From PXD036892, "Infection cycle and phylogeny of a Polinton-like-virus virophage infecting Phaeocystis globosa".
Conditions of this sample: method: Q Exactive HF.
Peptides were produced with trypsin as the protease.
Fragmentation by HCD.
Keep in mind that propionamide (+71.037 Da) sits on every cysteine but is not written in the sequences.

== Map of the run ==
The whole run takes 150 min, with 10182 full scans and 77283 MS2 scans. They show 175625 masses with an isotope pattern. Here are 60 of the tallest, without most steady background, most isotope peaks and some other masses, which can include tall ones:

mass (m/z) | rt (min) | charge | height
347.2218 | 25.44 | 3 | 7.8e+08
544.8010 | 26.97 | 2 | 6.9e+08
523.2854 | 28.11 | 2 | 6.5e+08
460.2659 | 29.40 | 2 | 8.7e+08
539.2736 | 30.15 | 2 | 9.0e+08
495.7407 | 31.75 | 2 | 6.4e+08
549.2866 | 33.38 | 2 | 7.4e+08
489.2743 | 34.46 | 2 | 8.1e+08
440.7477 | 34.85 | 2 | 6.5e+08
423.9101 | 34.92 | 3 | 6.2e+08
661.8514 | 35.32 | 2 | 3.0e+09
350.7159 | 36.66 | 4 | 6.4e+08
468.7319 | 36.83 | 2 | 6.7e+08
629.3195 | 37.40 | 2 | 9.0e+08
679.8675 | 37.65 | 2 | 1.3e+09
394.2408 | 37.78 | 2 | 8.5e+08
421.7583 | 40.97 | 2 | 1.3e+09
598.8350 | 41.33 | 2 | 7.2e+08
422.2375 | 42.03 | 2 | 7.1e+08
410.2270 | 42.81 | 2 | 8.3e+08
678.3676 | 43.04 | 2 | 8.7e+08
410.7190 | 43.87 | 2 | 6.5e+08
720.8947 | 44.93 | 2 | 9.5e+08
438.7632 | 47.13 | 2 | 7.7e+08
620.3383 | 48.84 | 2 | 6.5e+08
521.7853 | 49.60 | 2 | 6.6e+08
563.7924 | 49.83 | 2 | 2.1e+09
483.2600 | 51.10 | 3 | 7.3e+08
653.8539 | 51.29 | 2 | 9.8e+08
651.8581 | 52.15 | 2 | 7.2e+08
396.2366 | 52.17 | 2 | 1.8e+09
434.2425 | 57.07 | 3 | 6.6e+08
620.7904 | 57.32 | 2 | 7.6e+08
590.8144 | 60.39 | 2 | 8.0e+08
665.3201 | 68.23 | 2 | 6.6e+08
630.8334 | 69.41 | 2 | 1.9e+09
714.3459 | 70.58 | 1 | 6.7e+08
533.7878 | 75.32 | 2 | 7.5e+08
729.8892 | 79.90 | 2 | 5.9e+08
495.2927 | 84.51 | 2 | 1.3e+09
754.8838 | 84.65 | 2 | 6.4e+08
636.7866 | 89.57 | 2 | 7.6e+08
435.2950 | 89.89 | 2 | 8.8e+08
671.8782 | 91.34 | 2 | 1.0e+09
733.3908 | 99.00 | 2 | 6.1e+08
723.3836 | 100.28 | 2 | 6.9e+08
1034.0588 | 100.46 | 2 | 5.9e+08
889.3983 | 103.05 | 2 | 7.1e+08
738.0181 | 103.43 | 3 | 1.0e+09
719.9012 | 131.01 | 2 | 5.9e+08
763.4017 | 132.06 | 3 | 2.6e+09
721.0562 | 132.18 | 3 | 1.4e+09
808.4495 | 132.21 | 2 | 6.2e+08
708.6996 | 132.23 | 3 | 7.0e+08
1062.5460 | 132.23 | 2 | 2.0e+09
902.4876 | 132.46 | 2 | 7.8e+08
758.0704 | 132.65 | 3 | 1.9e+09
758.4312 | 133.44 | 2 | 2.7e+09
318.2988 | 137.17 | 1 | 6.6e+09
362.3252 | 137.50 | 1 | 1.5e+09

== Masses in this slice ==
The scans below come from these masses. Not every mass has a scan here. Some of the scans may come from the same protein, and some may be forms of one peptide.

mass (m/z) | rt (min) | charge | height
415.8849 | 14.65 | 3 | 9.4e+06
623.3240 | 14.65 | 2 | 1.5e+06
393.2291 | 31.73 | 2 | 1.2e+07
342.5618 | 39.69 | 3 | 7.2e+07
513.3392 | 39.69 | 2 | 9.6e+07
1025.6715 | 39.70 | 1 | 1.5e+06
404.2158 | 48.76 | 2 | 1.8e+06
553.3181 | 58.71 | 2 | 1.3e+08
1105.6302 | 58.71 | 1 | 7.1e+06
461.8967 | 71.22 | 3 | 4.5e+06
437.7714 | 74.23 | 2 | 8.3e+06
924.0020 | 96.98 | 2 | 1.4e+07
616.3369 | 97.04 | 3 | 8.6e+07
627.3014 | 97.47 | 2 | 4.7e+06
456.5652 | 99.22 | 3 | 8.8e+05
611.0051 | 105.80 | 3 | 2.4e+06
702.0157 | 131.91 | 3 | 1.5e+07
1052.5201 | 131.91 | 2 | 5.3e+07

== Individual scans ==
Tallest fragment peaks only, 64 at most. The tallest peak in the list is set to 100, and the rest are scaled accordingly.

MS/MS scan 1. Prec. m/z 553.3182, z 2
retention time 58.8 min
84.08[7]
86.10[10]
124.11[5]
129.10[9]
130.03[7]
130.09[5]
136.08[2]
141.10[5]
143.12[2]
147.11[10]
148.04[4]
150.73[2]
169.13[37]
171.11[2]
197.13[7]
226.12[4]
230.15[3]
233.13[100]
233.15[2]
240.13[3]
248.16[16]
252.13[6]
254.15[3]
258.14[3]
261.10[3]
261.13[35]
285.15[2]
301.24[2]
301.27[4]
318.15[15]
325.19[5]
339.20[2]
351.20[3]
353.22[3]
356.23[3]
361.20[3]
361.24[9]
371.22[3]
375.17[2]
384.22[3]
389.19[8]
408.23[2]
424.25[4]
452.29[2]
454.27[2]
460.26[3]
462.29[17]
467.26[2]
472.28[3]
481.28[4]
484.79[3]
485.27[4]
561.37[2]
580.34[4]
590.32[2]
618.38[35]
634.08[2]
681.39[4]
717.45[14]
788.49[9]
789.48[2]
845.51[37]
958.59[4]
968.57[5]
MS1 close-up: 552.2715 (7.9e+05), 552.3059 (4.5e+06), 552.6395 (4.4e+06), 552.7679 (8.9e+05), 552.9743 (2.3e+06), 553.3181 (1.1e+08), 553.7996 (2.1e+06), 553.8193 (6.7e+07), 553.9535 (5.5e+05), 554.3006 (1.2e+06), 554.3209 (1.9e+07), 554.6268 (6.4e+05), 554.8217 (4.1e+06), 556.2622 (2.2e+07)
Best candidate: M[Oxidation]LGAVGVTLTK (prob. 99%)
Source protein: Tr-type G domain-containing protein (PANT1444_LOCUS1157, A0A7S0E0A0, Phaeocystis antarctica)
Ion assignments:
| m/z | ion |
|---|---|
| 147.11 | y1 |
| 248.16 | y2 |
| 361.24 | y3 |
| 462.29 | y4 |
| 618.38 | y6 |
| 717.45 | y7 |
| 788.49 | y8 |
| 845.51 | y9 |
| 958.59 | y10 |
| 261.13 | b2 |
| 318.15 | b3 |
| 389.19 | b4 |
| 129.10 | y1-18 |
| 130.09 | y1-17 |
| 230.15 | y2-18 |
| 197.13 | b2-64 |
| 254.15 | b3-64 |
| 325.19 | b4-64 |
| 424.25 | b5-64 |
| 481.28 | b6-64 |
| 580.34 | b7-64 |
| 681.39 | b8-64 |
| 233.13 | a2 |
| 143.12 | internal-LG-28 |
| 171.11 | internal-LG |
| 240.13 | internal-GVT-18 |
| 258.14 | internal-GVT |
| 285.15 | internal-GAVG |
| 84.08 | K-17 immonium |
| 86.10 | L/I immonium |

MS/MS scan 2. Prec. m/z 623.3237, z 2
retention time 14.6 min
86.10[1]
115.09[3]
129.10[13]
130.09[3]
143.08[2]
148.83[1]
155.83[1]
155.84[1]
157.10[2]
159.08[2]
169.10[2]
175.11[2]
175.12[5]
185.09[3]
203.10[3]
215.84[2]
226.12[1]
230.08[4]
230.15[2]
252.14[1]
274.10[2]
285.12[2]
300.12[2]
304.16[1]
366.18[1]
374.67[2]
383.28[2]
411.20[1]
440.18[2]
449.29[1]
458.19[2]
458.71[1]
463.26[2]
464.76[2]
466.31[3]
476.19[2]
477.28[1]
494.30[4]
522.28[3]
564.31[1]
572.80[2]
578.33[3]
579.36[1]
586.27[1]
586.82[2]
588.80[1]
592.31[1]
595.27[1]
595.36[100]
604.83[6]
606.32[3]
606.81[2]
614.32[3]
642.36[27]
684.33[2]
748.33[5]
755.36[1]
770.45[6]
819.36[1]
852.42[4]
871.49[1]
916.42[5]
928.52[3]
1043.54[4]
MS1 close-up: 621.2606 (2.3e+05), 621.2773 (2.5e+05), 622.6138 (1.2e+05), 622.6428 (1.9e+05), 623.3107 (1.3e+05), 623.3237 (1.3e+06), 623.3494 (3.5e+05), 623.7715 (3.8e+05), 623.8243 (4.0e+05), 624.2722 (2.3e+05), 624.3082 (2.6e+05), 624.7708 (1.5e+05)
Best candidate: TTDGTKPAGLER (prob. 99%)
Source protein: Tr-type G domain-containing protein (PANT1444_LOCUS1157, A0A7S0E0A0, Phaeocystis antarctica)
Ion assignments:
| m/z | ion |
|---|---|
| 175.12 | y1 |
| 304.16 | y2 |
| 642.36 | y6 |
| 770.45 | y7 |
| 871.49 | y8 |
| 928.52 | y9 |
| 464.76 | y9^2+ |
| 1043.54 | y10 |
| 522.28 | y10^2+ |
| 572.80 | y11^2+ |
| 203.10 | b2 |
| 476.19 | b5 |
| 185.09 | b2-18 |
| 300.12 | b3-18 |
| 458.19 | b5-18 |
| 586.27 | b6-18 |
| 684.33 | b7-17 |
| 755.36 | b8-17 |
| 175.11 | a2 |
| 614.32 | prec-18^2+ |
| 226.12 | internal-PAG |
| 274.10 | internal-TDG |
| 86.10 | L/I immonium |

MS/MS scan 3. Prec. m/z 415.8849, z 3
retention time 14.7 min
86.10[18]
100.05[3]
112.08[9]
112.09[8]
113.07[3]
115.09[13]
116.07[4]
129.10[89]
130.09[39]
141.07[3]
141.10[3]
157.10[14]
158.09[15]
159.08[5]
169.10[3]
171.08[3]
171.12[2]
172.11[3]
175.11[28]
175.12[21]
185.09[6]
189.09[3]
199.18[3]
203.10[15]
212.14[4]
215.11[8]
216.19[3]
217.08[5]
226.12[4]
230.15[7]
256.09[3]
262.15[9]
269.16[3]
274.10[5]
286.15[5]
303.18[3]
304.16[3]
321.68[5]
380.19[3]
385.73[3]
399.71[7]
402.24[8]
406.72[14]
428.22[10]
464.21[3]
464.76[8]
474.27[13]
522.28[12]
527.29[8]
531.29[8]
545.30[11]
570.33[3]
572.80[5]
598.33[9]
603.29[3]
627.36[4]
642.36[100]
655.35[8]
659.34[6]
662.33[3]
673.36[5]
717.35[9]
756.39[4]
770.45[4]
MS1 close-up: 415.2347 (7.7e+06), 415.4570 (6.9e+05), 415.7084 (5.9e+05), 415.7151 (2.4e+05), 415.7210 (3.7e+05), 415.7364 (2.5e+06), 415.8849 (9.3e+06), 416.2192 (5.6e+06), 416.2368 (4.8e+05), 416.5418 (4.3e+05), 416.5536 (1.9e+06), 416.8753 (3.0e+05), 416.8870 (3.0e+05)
The same neutral mass as scan 2, at another charge and at about the same time. The peaks in common include that scan's b2, y1, y2, y6, y7, y9^2+, y10^2+ and y11^2+.
Best candidate: TTDGTKPAGLER (prob. 99%)
Source protein: Tr-type G domain-containing protein (PANT1444_LOCUS1157, A0A7S0E0A0, Phaeocystis antarctica)
Ion assignments:
| m/z | ion |
|---|---|
| 175.12 | y1 |
| 304.16 | y2 |
| 474.27 | y4 |
| 545.30 | y5 |
| 642.36 | y6 |
| 321.68 | y6^2+ |
| 770.45 | y7 |
| 385.73 | y7^2+ |
| 464.76 | y9^2+ |
| 522.28 | y10^2+ |
| 572.80 | y11^2+ |
| 203.10 | b2 |
| 158.09 | y1-17 |
| 286.15 | y2-18 |
| 527.29 | y5-18 |
| 185.09 | b2-18 |
| 175.11 | a2 |
| 141.07 | internal-GT-18 |
| 141.10 | internal-PA-28 |
| 159.08 | internal-GT |
| 169.10 | internal-PA |
| 189.09 | internal-TD-28 |
| 212.14 | internal-TK-18 |
| 217.08 | internal-TD |
| 226.12 | internal-PAG |
| 230.15 | internal-TK |
| 256.09 | internal-TDG-18 |
| 274.10 | internal-TDG |
| 86.10 | L/I immonium |
| 112.09 | R-17 immonium |
Apparently also in the isolation window: RAAEVAGR [z=2] - y3 303.18, y4 402.24, b4 428.22, y5 531.29, b6 598.33, b7 655.35, y7 673.36

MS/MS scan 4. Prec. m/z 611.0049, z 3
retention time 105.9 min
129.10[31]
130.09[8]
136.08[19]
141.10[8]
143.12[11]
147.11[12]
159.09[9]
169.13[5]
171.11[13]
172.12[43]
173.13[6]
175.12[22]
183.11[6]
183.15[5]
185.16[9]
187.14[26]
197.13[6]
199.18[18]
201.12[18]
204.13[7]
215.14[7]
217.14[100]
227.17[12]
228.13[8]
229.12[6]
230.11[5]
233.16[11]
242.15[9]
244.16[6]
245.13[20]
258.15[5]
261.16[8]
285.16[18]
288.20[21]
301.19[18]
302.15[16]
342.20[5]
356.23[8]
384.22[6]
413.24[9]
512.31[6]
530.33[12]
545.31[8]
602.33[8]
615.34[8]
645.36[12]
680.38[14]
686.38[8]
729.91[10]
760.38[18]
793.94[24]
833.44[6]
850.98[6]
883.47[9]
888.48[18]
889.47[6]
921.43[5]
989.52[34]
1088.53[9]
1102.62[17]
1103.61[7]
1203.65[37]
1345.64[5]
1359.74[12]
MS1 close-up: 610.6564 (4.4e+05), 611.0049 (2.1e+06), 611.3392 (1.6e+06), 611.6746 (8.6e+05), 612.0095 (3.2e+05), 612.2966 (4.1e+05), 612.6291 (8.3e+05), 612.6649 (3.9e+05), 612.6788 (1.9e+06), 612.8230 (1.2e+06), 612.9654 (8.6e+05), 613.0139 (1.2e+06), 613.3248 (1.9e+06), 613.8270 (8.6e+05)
Best candidate: MLGAVGVTLTKDDLELR (prob. 99%)
Source protein: Tr-type G domain-containing protein (PANT1444_LOCUS1157, A0A7S0E0A0, Phaeocystis antarctica)
Ion assignments:
| m/z | ion |
|---|---|
| 175.12 | y1 |
| 288.20 | y2 |
| 530.33 | y4 |
| 645.36 | y5 |
| 760.38 | y6 |
| 888.48 | y7 |
| 989.52 | y8 |
| 1102.62 | y9 |
| 1203.65 | y10 |
| 602.33 | y10^2+ |
| 1359.74 | y12 |
| 680.38 | y12^2+ |
| 729.91 | y13^2+ |
| 793.94 | y15^2+ |
| 245.13 | b2 |
| 302.15 | b3 |
| 217.14 | a2 |
| 143.12 | internal-LG-28 |
| 171.11 | internal-LG |
| 173.13 | internal-VT-28 |
| 183.11 | internal-VT-18 |
| 187.14 | internal-TL-28 |
| 197.13 | internal-TL-18 |
| 201.12 | internal-VT |
| 215.14 | internal-TL |
| 228.13 | internal-GAV |
| 229.12 | internal-DL |
| 242.15 | internal-LGA |
| 258.15 | internal-GVT |
| 285.16 | internal-GAVG |

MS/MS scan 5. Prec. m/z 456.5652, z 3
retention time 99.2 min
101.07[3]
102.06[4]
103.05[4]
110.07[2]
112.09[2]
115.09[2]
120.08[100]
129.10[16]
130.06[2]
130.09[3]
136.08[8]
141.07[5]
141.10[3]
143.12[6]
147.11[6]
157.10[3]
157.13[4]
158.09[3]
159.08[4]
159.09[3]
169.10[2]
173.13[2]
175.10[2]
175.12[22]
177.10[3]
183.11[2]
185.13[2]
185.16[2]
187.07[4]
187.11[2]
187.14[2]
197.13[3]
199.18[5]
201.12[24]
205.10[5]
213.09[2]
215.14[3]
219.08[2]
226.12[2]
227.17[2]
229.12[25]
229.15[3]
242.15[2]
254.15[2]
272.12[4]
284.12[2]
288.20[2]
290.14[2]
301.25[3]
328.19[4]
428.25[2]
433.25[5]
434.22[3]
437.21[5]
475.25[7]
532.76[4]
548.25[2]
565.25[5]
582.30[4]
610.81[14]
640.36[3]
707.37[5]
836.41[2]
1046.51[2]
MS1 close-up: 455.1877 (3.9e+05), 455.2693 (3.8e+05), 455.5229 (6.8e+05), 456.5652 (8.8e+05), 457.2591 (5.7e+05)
Best candidate: FGVDIEK[Methyl]MMQR (prob. 90%)
Source protein: Tr-type G domain-containing protein (PANT1444_LOCUS1157, A0A7S0E0A0, Phaeocystis antarctica)
Ion assignments:
| m/z | ion |
|---|---|
| 175.12 | y1 |
| 434.22 | y3 |
| 565.25 | y4 |
| 707.37 | y5 |
| 836.41 | y6 |
| 475.25 | y7^2+ |
| 532.76 | y8^2+ |
| 582.30 | y9^2+ |
| 610.81 | y10^2+ |
| 205.10 | b2 |
| 158.09 | y1-17 |
| 1046.51 | y8-18 |
| 177.10 | a2 |
| 129.10 | internal-GV-28 |
| 157.10 | internal-GV |
| 201.12 | internal-DI-28 |
| 229.12 | internal-DI |
| 272.12 | internal-GVD |
| 328.19 | internal-VDI |
| 101.07 | Q immonium |
| 102.06 | E immonium |
| 112.09 | R-17 immonium |
| 120.08 | F immonium |

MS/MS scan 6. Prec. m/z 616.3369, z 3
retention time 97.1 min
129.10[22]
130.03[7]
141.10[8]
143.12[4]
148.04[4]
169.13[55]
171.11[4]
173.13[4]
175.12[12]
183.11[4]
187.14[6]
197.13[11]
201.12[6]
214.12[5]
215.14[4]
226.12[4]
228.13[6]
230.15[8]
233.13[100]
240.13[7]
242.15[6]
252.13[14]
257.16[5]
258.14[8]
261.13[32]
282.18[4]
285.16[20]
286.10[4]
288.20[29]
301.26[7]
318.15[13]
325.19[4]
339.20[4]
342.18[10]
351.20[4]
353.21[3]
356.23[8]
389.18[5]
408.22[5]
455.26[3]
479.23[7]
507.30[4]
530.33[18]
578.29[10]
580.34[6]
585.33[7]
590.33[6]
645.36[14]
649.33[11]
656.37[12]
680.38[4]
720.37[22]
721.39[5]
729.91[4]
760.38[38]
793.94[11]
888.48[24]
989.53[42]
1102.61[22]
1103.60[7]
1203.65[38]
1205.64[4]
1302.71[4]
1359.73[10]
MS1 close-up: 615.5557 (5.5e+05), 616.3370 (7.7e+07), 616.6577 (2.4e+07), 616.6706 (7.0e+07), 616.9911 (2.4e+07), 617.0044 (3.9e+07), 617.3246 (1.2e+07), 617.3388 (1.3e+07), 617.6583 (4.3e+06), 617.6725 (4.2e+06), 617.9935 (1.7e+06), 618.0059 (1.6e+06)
Relative to scan 4, this peptide measures about 16.00 Da heavier. Shared peaks include that scan's y6, y7, y8, y9, y10, y12^2+, y13^2+ and y15^2+. Shifted by that mass: that scan's b2 to 261.13, b3 to 318.15.
Best candidate: M[Oxidation]LGAVGVTLTKDDLELR (prob. 99%)
Source protein: Tr-type G domain-containing protein (PANT1444_LOCUS1157, A0A7S0E0A0, Phaeocystis antarctica)
Ion assignments:
| m/z | ion |
|---|---|
| 175.12 | y1 |
| 288.20 | y2 |
| 530.33 | y4 |
| 645.36 | y5 |
| 760.38 | y6 |
| 888.48 | y7 |
| 989.53 | y8 |
| 1102.61 | y9 |
| 1203.65 | y10 |
| 680.38 | y12^2+ |
| 729.91 | y13^2+ |
| 793.94 | y15^2+ |
| 261.13 | b2 |
| 318.15 | b3 |
| 389.18 | b4 |
| 721.39 | y13-17^2+ |
| 197.13 | b2-64 |
| 325.19 | b4-64 |
| 580.34 | b7-64 |
| 233.13 | a2 |
| 143.12 | internal-LG-28 |
| 171.11 | internal-LG |
| 173.13 | internal-VT-28 |
| 183.11 | internal-VT-18 |
| 187.14 | internal-TL-28 |
| 201.12 | internal-VT |
| 215.14 | internal-TL |
| 228.13 | internal-GAV |
| 230.15 | internal-TK |
| 240.13 | internal-GVT-18 |
| 242.15 | internal-LGA |
| 258.14 | internal-GVT |
| 285.16 | internal-GAVG |

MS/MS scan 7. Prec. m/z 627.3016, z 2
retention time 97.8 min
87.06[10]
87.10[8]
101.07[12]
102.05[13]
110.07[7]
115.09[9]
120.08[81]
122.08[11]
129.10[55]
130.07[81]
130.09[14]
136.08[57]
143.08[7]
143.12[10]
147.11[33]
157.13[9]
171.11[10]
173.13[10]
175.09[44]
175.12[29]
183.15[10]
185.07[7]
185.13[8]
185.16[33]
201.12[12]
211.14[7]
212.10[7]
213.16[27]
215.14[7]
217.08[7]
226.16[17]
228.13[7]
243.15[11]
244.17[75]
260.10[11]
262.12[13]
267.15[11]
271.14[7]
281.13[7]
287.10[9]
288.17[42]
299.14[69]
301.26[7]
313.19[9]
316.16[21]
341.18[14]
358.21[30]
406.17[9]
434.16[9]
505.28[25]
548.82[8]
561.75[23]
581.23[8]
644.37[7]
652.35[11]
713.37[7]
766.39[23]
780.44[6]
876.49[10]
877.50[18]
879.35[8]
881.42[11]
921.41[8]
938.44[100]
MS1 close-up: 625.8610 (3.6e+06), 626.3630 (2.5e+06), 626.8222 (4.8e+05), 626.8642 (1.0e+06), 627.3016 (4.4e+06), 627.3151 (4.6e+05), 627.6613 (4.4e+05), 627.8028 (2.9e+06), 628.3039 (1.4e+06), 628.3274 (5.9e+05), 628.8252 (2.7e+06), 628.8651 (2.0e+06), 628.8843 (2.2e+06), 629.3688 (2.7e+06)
Best candidate: LW[Oxidation]GDNFFNPK (prob. 75%)
Source protein: Tr-type G domain-containing protein (PANT1444_LOCUS1157, A0A7S0E0A0, Phaeocystis antarctica), if the peptide is right
Ion assignments:
| m/z | ion |
|---|---|
| 147.11 | y1 |
| 244.17 | y2 |
| 358.21 | y3 |
| 505.28 | y4 |
| 652.35 | y5 |
| 766.39 | y6 |
| 881.42 | y7 |
| 938.44 | y8 |
| 316.16 | b2 |
| 129.10 | y1-18 |
| 130.09 | y1-17 |
| 226.16 | y2-18 |
| 341.18 | y3-17 |
| 921.41 | y8-17 |
| 561.75 | y9-18^2+ |
| 288.17 | a2 |
| 212.10 | internal-NP |
| 260.10 | internal-W[Oxidation]G |
| 262.12 | internal-NF |
| 287.10 | internal-GDN |
| 434.16 | internal-GDNF |
| 87.06 | N immonium |
| 120.08 | F immonium |

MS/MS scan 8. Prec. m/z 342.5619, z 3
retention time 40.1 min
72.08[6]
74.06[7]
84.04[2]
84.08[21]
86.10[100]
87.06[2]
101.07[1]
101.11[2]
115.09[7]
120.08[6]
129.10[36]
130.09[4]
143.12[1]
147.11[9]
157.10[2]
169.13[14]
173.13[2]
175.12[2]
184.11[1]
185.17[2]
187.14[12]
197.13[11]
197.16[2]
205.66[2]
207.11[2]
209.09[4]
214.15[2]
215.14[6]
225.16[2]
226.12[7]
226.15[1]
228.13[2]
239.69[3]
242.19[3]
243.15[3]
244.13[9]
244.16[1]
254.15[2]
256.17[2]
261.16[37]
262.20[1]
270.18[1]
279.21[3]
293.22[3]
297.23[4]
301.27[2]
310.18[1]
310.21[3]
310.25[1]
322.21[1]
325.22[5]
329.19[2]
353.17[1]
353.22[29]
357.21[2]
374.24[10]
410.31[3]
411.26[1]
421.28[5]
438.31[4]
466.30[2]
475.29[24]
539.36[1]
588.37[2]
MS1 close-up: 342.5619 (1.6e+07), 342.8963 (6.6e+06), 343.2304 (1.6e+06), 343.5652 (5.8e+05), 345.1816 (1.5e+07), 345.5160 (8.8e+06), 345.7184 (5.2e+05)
Best candidate: IKPVITINK (prob. 99%)
Source protein: Tr-type G domain-containing protein (PANT1444_LOCUS1157, A0A7S0E0A0, Phaeocystis antarctica)
Ion assignments:
| m/z | ion |
|---|---|
| 147.11 | y1 |
| 74.06 | y1^2+ |
| 261.16 | y2 |
| 374.24 | y3 |
| 475.29 | y4 |
| 588.37 | y5 |
| 242.19 | b2 |
| 438.31 | b4 |
| 129.10 | y1-18 |
| 130.09 | y1-17 |
| 243.15 | y2-18 |
| 244.13 | y2-17 |
| 357.21 | y3-17 |
| 225.16 | b2-17 |
| 322.21 | b3-17 |
| 421.28 | b4-17 |
| 410.31 | a4 |
| 169.13 | internal-PV-28 |
| 187.14 | internal-IT-28 |
| 197.13 | internal-PV |
| 215.14 | internal-IT |
| 226.15 | internal-KP |
| 228.13 | internal-IN |
| 310.21 | internal-PVI |
| 325.22 | internal-KPV |
| 411.26 | internal-PVIT |
| 72.08 | V immonium |
| 84.08 | K-17 immonium |
| 86.10 | L/I immonium |
| 87.06 | N immonium |
| 101.11 | K immonium |

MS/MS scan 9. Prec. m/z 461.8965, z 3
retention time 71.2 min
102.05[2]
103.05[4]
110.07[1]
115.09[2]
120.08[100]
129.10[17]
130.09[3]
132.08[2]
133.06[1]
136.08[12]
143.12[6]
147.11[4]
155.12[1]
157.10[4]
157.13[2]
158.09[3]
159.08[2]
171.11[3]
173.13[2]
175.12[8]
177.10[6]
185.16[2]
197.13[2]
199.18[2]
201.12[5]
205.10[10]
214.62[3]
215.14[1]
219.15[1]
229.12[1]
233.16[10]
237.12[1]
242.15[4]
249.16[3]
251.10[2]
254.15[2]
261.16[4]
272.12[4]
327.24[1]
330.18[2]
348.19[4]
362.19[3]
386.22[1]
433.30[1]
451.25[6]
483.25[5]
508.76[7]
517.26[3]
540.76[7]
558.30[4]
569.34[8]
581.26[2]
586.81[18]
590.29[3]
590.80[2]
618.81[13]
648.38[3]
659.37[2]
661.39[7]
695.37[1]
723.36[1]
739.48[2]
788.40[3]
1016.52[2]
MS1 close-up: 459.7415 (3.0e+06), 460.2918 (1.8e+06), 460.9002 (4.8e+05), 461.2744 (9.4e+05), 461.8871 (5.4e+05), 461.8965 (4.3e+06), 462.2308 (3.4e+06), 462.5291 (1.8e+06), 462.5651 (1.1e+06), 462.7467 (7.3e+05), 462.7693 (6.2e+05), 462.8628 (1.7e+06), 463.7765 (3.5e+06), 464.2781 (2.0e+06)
Against scan 5, this peptide measures about 15.99 Da heavier. Recurring here: scan 5's b2 and y1. Moved by the same mass, divided by the ion's charge: that scan's y4 to 581.26, y5 to 723.36, y7^2+ to 483.25, y8^2+ to 540.76, y9^2+ to 590.29.
Best candidate: FGVDIEK[Methyl]M[Oxidation]MQR (prob. 50%) or FGVDIEK[Methyl]MM[Oxidation]QR (prob. 35%)
The peaks do not settle the modification site.
Source protein: Tr-type G domain-containing protein (PANT1444_LOCUS1157, A0A7S0E0A0, Phaeocystis antarctica)
Ion assignments (best match):
| m/z | ion |
|---|---|
| 175.12 | y1 |
| 581.26 | y4 |
| 723.36 | y5 |
| 362.19 | y5^2+ |
| 483.25 | y7^2+ |
| 540.76 | y8^2+ |
| 590.29 | y9^2+ |
| 618.81 | y10^2+ |
| 205.10 | b2 |
| 158.09 | y1-17 |
| 517.26 | y4-64 |
| 659.37 | y5-64 |
| 330.18 | y5-64^2+ |
| 788.40 | y6-64 |
| 451.25 | y7-64^2+ |
| 1016.52 | y8-64 |
| 508.76 | y8-64^2+ |
| 558.30 | y9-64^2+ |
| 586.81 | y10-64^2+ |
| 177.10 | a2 |
| 129.10 | internal-GV-28 |
| 157.10 | internal-GV |
| 201.12 | internal-DI-28 |
| 229.12 | internal-DI |
| 272.12 | internal-GVD |
| 102.05 | E immonium |
| 120.08 | F immonium |

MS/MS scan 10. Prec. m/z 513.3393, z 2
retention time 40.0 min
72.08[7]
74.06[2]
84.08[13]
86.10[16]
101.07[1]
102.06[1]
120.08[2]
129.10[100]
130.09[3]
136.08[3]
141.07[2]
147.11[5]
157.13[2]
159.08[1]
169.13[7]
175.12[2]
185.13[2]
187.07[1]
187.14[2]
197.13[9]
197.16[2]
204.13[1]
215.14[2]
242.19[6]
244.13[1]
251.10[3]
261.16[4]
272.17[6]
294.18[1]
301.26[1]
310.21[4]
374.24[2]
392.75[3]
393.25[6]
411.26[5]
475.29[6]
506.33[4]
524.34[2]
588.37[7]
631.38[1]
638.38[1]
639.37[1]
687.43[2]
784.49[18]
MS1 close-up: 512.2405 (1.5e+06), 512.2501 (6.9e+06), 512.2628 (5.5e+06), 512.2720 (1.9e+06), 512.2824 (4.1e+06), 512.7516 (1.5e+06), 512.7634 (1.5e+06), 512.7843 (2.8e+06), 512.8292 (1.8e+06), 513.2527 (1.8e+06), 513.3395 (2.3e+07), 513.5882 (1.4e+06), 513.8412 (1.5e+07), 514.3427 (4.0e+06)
Same neutral mass as scan 8, at another charge and at about the same time. Recurring here: that scan's b2, y1, y2, y3, y4 and y5.
Best candidate: IKPVITINK (prob. 99%)
Source protein: Tr-type G domain-containing protein (PANT1444_LOCUS1157, A0A7S0E0A0, Phaeocystis antarctica)
Ion assignments:
| m/z | ion |
|---|---|
| 147.11 | y1 |
| 261.16 | y2 |
| 374.24 | y3 |
| 475.29 | y4 |
| 588.37 | y5 |
| 687.43 | y6 |
| 784.49 | y7 |
| 392.75 | y7^2+ |
| 242.19 | b2 |
| 129.10 | y1-18 |
| 130.09 | y1-17 |
| 244.13 | y2-17 |
| 310.21 | internal-PVI |
| 411.26 | internal-PVIT |
| 524.34 | internal-PVITI |
| 638.38 | internal-PVITIN |
| 72.08 | V immonium |
| 74.06 | T immonium |
| 84.08 | K-17 immonium |
| 86.10 | L/I immonium |

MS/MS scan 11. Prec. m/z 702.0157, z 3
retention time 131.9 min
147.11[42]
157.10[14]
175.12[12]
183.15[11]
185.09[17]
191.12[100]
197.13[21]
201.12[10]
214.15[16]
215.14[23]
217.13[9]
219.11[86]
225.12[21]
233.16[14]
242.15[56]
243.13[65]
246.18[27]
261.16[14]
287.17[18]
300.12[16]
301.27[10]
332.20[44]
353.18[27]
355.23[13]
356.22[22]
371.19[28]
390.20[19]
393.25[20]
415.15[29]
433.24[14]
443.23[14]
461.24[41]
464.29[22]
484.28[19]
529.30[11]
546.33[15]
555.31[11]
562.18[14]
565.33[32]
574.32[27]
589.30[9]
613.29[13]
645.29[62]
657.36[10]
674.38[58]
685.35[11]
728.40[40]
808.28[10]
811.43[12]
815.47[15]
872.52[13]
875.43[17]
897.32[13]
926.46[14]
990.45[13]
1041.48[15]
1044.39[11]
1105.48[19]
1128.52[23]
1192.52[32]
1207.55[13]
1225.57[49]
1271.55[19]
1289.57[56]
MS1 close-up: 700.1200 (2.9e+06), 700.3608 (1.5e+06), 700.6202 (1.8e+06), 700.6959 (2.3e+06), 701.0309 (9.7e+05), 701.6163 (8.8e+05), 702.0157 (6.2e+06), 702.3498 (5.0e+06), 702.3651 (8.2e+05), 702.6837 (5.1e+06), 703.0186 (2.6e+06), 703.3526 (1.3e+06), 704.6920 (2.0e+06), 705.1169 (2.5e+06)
Best candidate: AFLELQLPSDDM[Oxidation]YTAFVK (prob. 99%)
Source protein: Tr-type G domain-containing protein (PANT1444_LOCUS1157, A0A7S0E0A0, Phaeocystis antarctica)
Ion assignments:
| m/z | ion |
|---|---|
| 147.11 | y1 |
| 246.18 | y2 |
| 393.25 | y3 |
| 197.13 | y3^2+ |
| 464.29 | y4 |
| 565.33 | y5 |
| 728.40 | y6 |
| 875.43 | y7 |
| 990.45 | y8 |
| 1105.48 | y9 |
| 1192.52 | y10 |
| 1289.57 | y11 |
| 645.29 | y11^2+ |
| 219.11 | b2 |
| 332.20 | b3 |
| 461.24 | b4 |
| 574.32 | b5 |
| 815.47 | b7 |
| 811.43 | y7-64 |
| 926.46 | y8-64 |
| 1041.48 | y9-64 |
| 1128.52 | y10-64 |
| 1225.57 | y11-64 |
| 1271.55 | y11-18 |
| 613.29 | y11-64^2+ |
| 443.23 | b4-18 |
| 685.35 | b6-17 |
| 191.12 | a2 |
| 433.24 | a4 |
| 546.33 | a5 |
| 157.10 | internal-PS-28 |
| 185.09 | internal-PS |
| 214.15 | internal-LQ-28 |
| 215.14 | internal-LE-28 |
| 225.12 | internal-LE-18 |
| 233.16 | internal-FL-28 |
| 242.15 | internal-LQ |
| 243.13 | internal-LE |
| 261.16 | internal-FL |
| 300.12 | internal-PSD |
| 353.18 | internal-ELQ-18 |
| 355.23 | internal-LQL |
| 356.22 | internal-LEL |
| 371.19 | internal-ELQ |
| 390.20 | internal-FLE |
| 415.15 | internal-PSDD |
| 484.28 | internal-LELQ |
| 562.18 | internal-PSDDM[Oxidation] |

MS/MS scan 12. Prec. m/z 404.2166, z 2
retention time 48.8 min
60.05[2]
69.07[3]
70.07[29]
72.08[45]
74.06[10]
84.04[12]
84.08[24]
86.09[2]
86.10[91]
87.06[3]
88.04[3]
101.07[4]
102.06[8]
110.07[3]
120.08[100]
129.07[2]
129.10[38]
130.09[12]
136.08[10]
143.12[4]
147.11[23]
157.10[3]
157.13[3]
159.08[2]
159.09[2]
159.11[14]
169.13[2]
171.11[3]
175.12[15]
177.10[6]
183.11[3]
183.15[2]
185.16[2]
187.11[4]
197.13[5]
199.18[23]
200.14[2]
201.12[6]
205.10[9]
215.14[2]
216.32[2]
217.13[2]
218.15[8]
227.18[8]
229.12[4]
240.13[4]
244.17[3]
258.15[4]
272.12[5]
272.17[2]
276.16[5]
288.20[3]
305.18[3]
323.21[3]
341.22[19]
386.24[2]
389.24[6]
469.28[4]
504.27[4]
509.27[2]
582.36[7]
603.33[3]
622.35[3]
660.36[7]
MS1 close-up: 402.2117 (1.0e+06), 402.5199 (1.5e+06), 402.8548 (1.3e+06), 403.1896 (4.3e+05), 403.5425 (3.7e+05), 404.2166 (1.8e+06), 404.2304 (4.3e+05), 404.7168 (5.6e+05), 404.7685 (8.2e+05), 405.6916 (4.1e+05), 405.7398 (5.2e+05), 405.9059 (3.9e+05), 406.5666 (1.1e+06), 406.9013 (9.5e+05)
Against scan 5, this peptide measures about 560.26 Da lighter. Shared peaks include scan 5's b2. Shifted by that mass: scan 5's y5 to 147.11 (y1 here), y6 to 276.16 (y2 here).
Best candidate: FGVDIEK (prob. 99%)
Source protein: Tr-type G domain-containing protein (PANT1444_LOCUS1157, A0A7S0E0A0, Phaeocystis antarctica)
Ion assignments:
| m/z | ion |
|---|---|
| 147.11 | y1 |
| 276.16 | y2 |
| 389.24 | y3 |
| 504.27 | y4 |
| 603.33 | y5 |
| 660.36 | y6 |
| 205.10 | b2 |
| 129.10 | y1-18 |
| 130.09 | y1-17 |
| 258.15 | y2-18 |
| 177.10 | a2 |
| 157.10 | internal-GV |
| 201.12 | internal-DI-28 |
| 229.12 | internal-DI |
| 272.12 | internal-GVD |
| 72.08 | V immonium |
| 84.04 | E-18 immonium |
| 84.08 | K-17 immonium |
| 86.10 | L/I immonium |
| 88.04 | D immonium |
| 102.06 | E immonium |
| 120.08 | F immonium |

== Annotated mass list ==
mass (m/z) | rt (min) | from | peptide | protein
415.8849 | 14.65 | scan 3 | TTDGTKPAGLER | Tr-type G domain-containing protein (A0A7S0E0A0)
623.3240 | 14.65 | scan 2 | TTDGTKPAGLER | Tr-type G domain-containing protein (A0A7S0E0A0)
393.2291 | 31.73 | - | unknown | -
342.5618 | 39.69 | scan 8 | IKPVITINK | Tr-type G domain-containing protein (A0A7S0E0A0)
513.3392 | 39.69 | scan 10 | IKPVITINK | Tr-type G domain-containing protein (A0A7S0E0A0)
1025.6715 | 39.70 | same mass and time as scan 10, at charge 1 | IKPVITINK | Tr-type G domain-containing protein (A0A7S0E0A0)
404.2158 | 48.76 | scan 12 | FGVDIEK | Tr-type G domain-containing protein (A0A7S0E0A0)
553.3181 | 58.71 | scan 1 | M[Oxidation]LGAVGVTLTK | Tr-type G domain-containing protein (A0A7S0E0A0)
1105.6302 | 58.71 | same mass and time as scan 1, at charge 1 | M[Oxidation]LGAVGVTLTK | Tr-type G domain-containing protein (A0A7S0E0A0)
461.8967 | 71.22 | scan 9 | FGVDIEK[Methyl]M[Oxidation]MQR (site uncertain) | Tr-type G domain-containing protein (A0A7S0E0A0)
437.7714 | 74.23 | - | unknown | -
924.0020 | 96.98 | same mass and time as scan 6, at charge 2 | M[Oxidation]LGAVGVTLTKDDLELR | Tr-type G domain-containing protein (A0A7S0E0A0)
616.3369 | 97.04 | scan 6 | M[Oxidation]LGAVGVTLTKDDLELR | Tr-type G domain-containing protein (A0A7S0E0A0)
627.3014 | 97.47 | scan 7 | LW[Oxidation]GDNFFNPK (uncertain) | Tr-type G domain-containing protein (A0A7S0E0A0), if the peptide is right
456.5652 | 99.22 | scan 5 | FGVDIEK[Methyl]MMQR | Tr-type G domain-containing protein (A0A7S0E0A0)
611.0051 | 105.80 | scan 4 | MLGAVGVTLTKDDLELR | Tr-type G domain-containing protein (A0A7S0E0A0)
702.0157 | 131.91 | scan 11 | AFLELQLPSDDM[Oxidation]YTAFVK | Tr-type G domain-containing protein (A0A7S0E0A0)
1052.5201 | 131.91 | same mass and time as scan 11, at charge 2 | AFLELQLPSDDM[Oxidation]YTAFVK | Tr-type G domain-containing protein (A0A7S0E0A0)

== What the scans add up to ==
- Scans 1, 2, 3, 4, 5, 6, 8, 9, 10, 11 and 12: 7 peptides of Tr-type G domain-containing protein (PANT1444_LOCUS1157, A0A7S0E0A0, Phaeocystis antarctica). These scans cover residues 149-157, 161-178, 231-241, 258-269 and 297-313 of its 849 residues. Scan 7 may belong here too.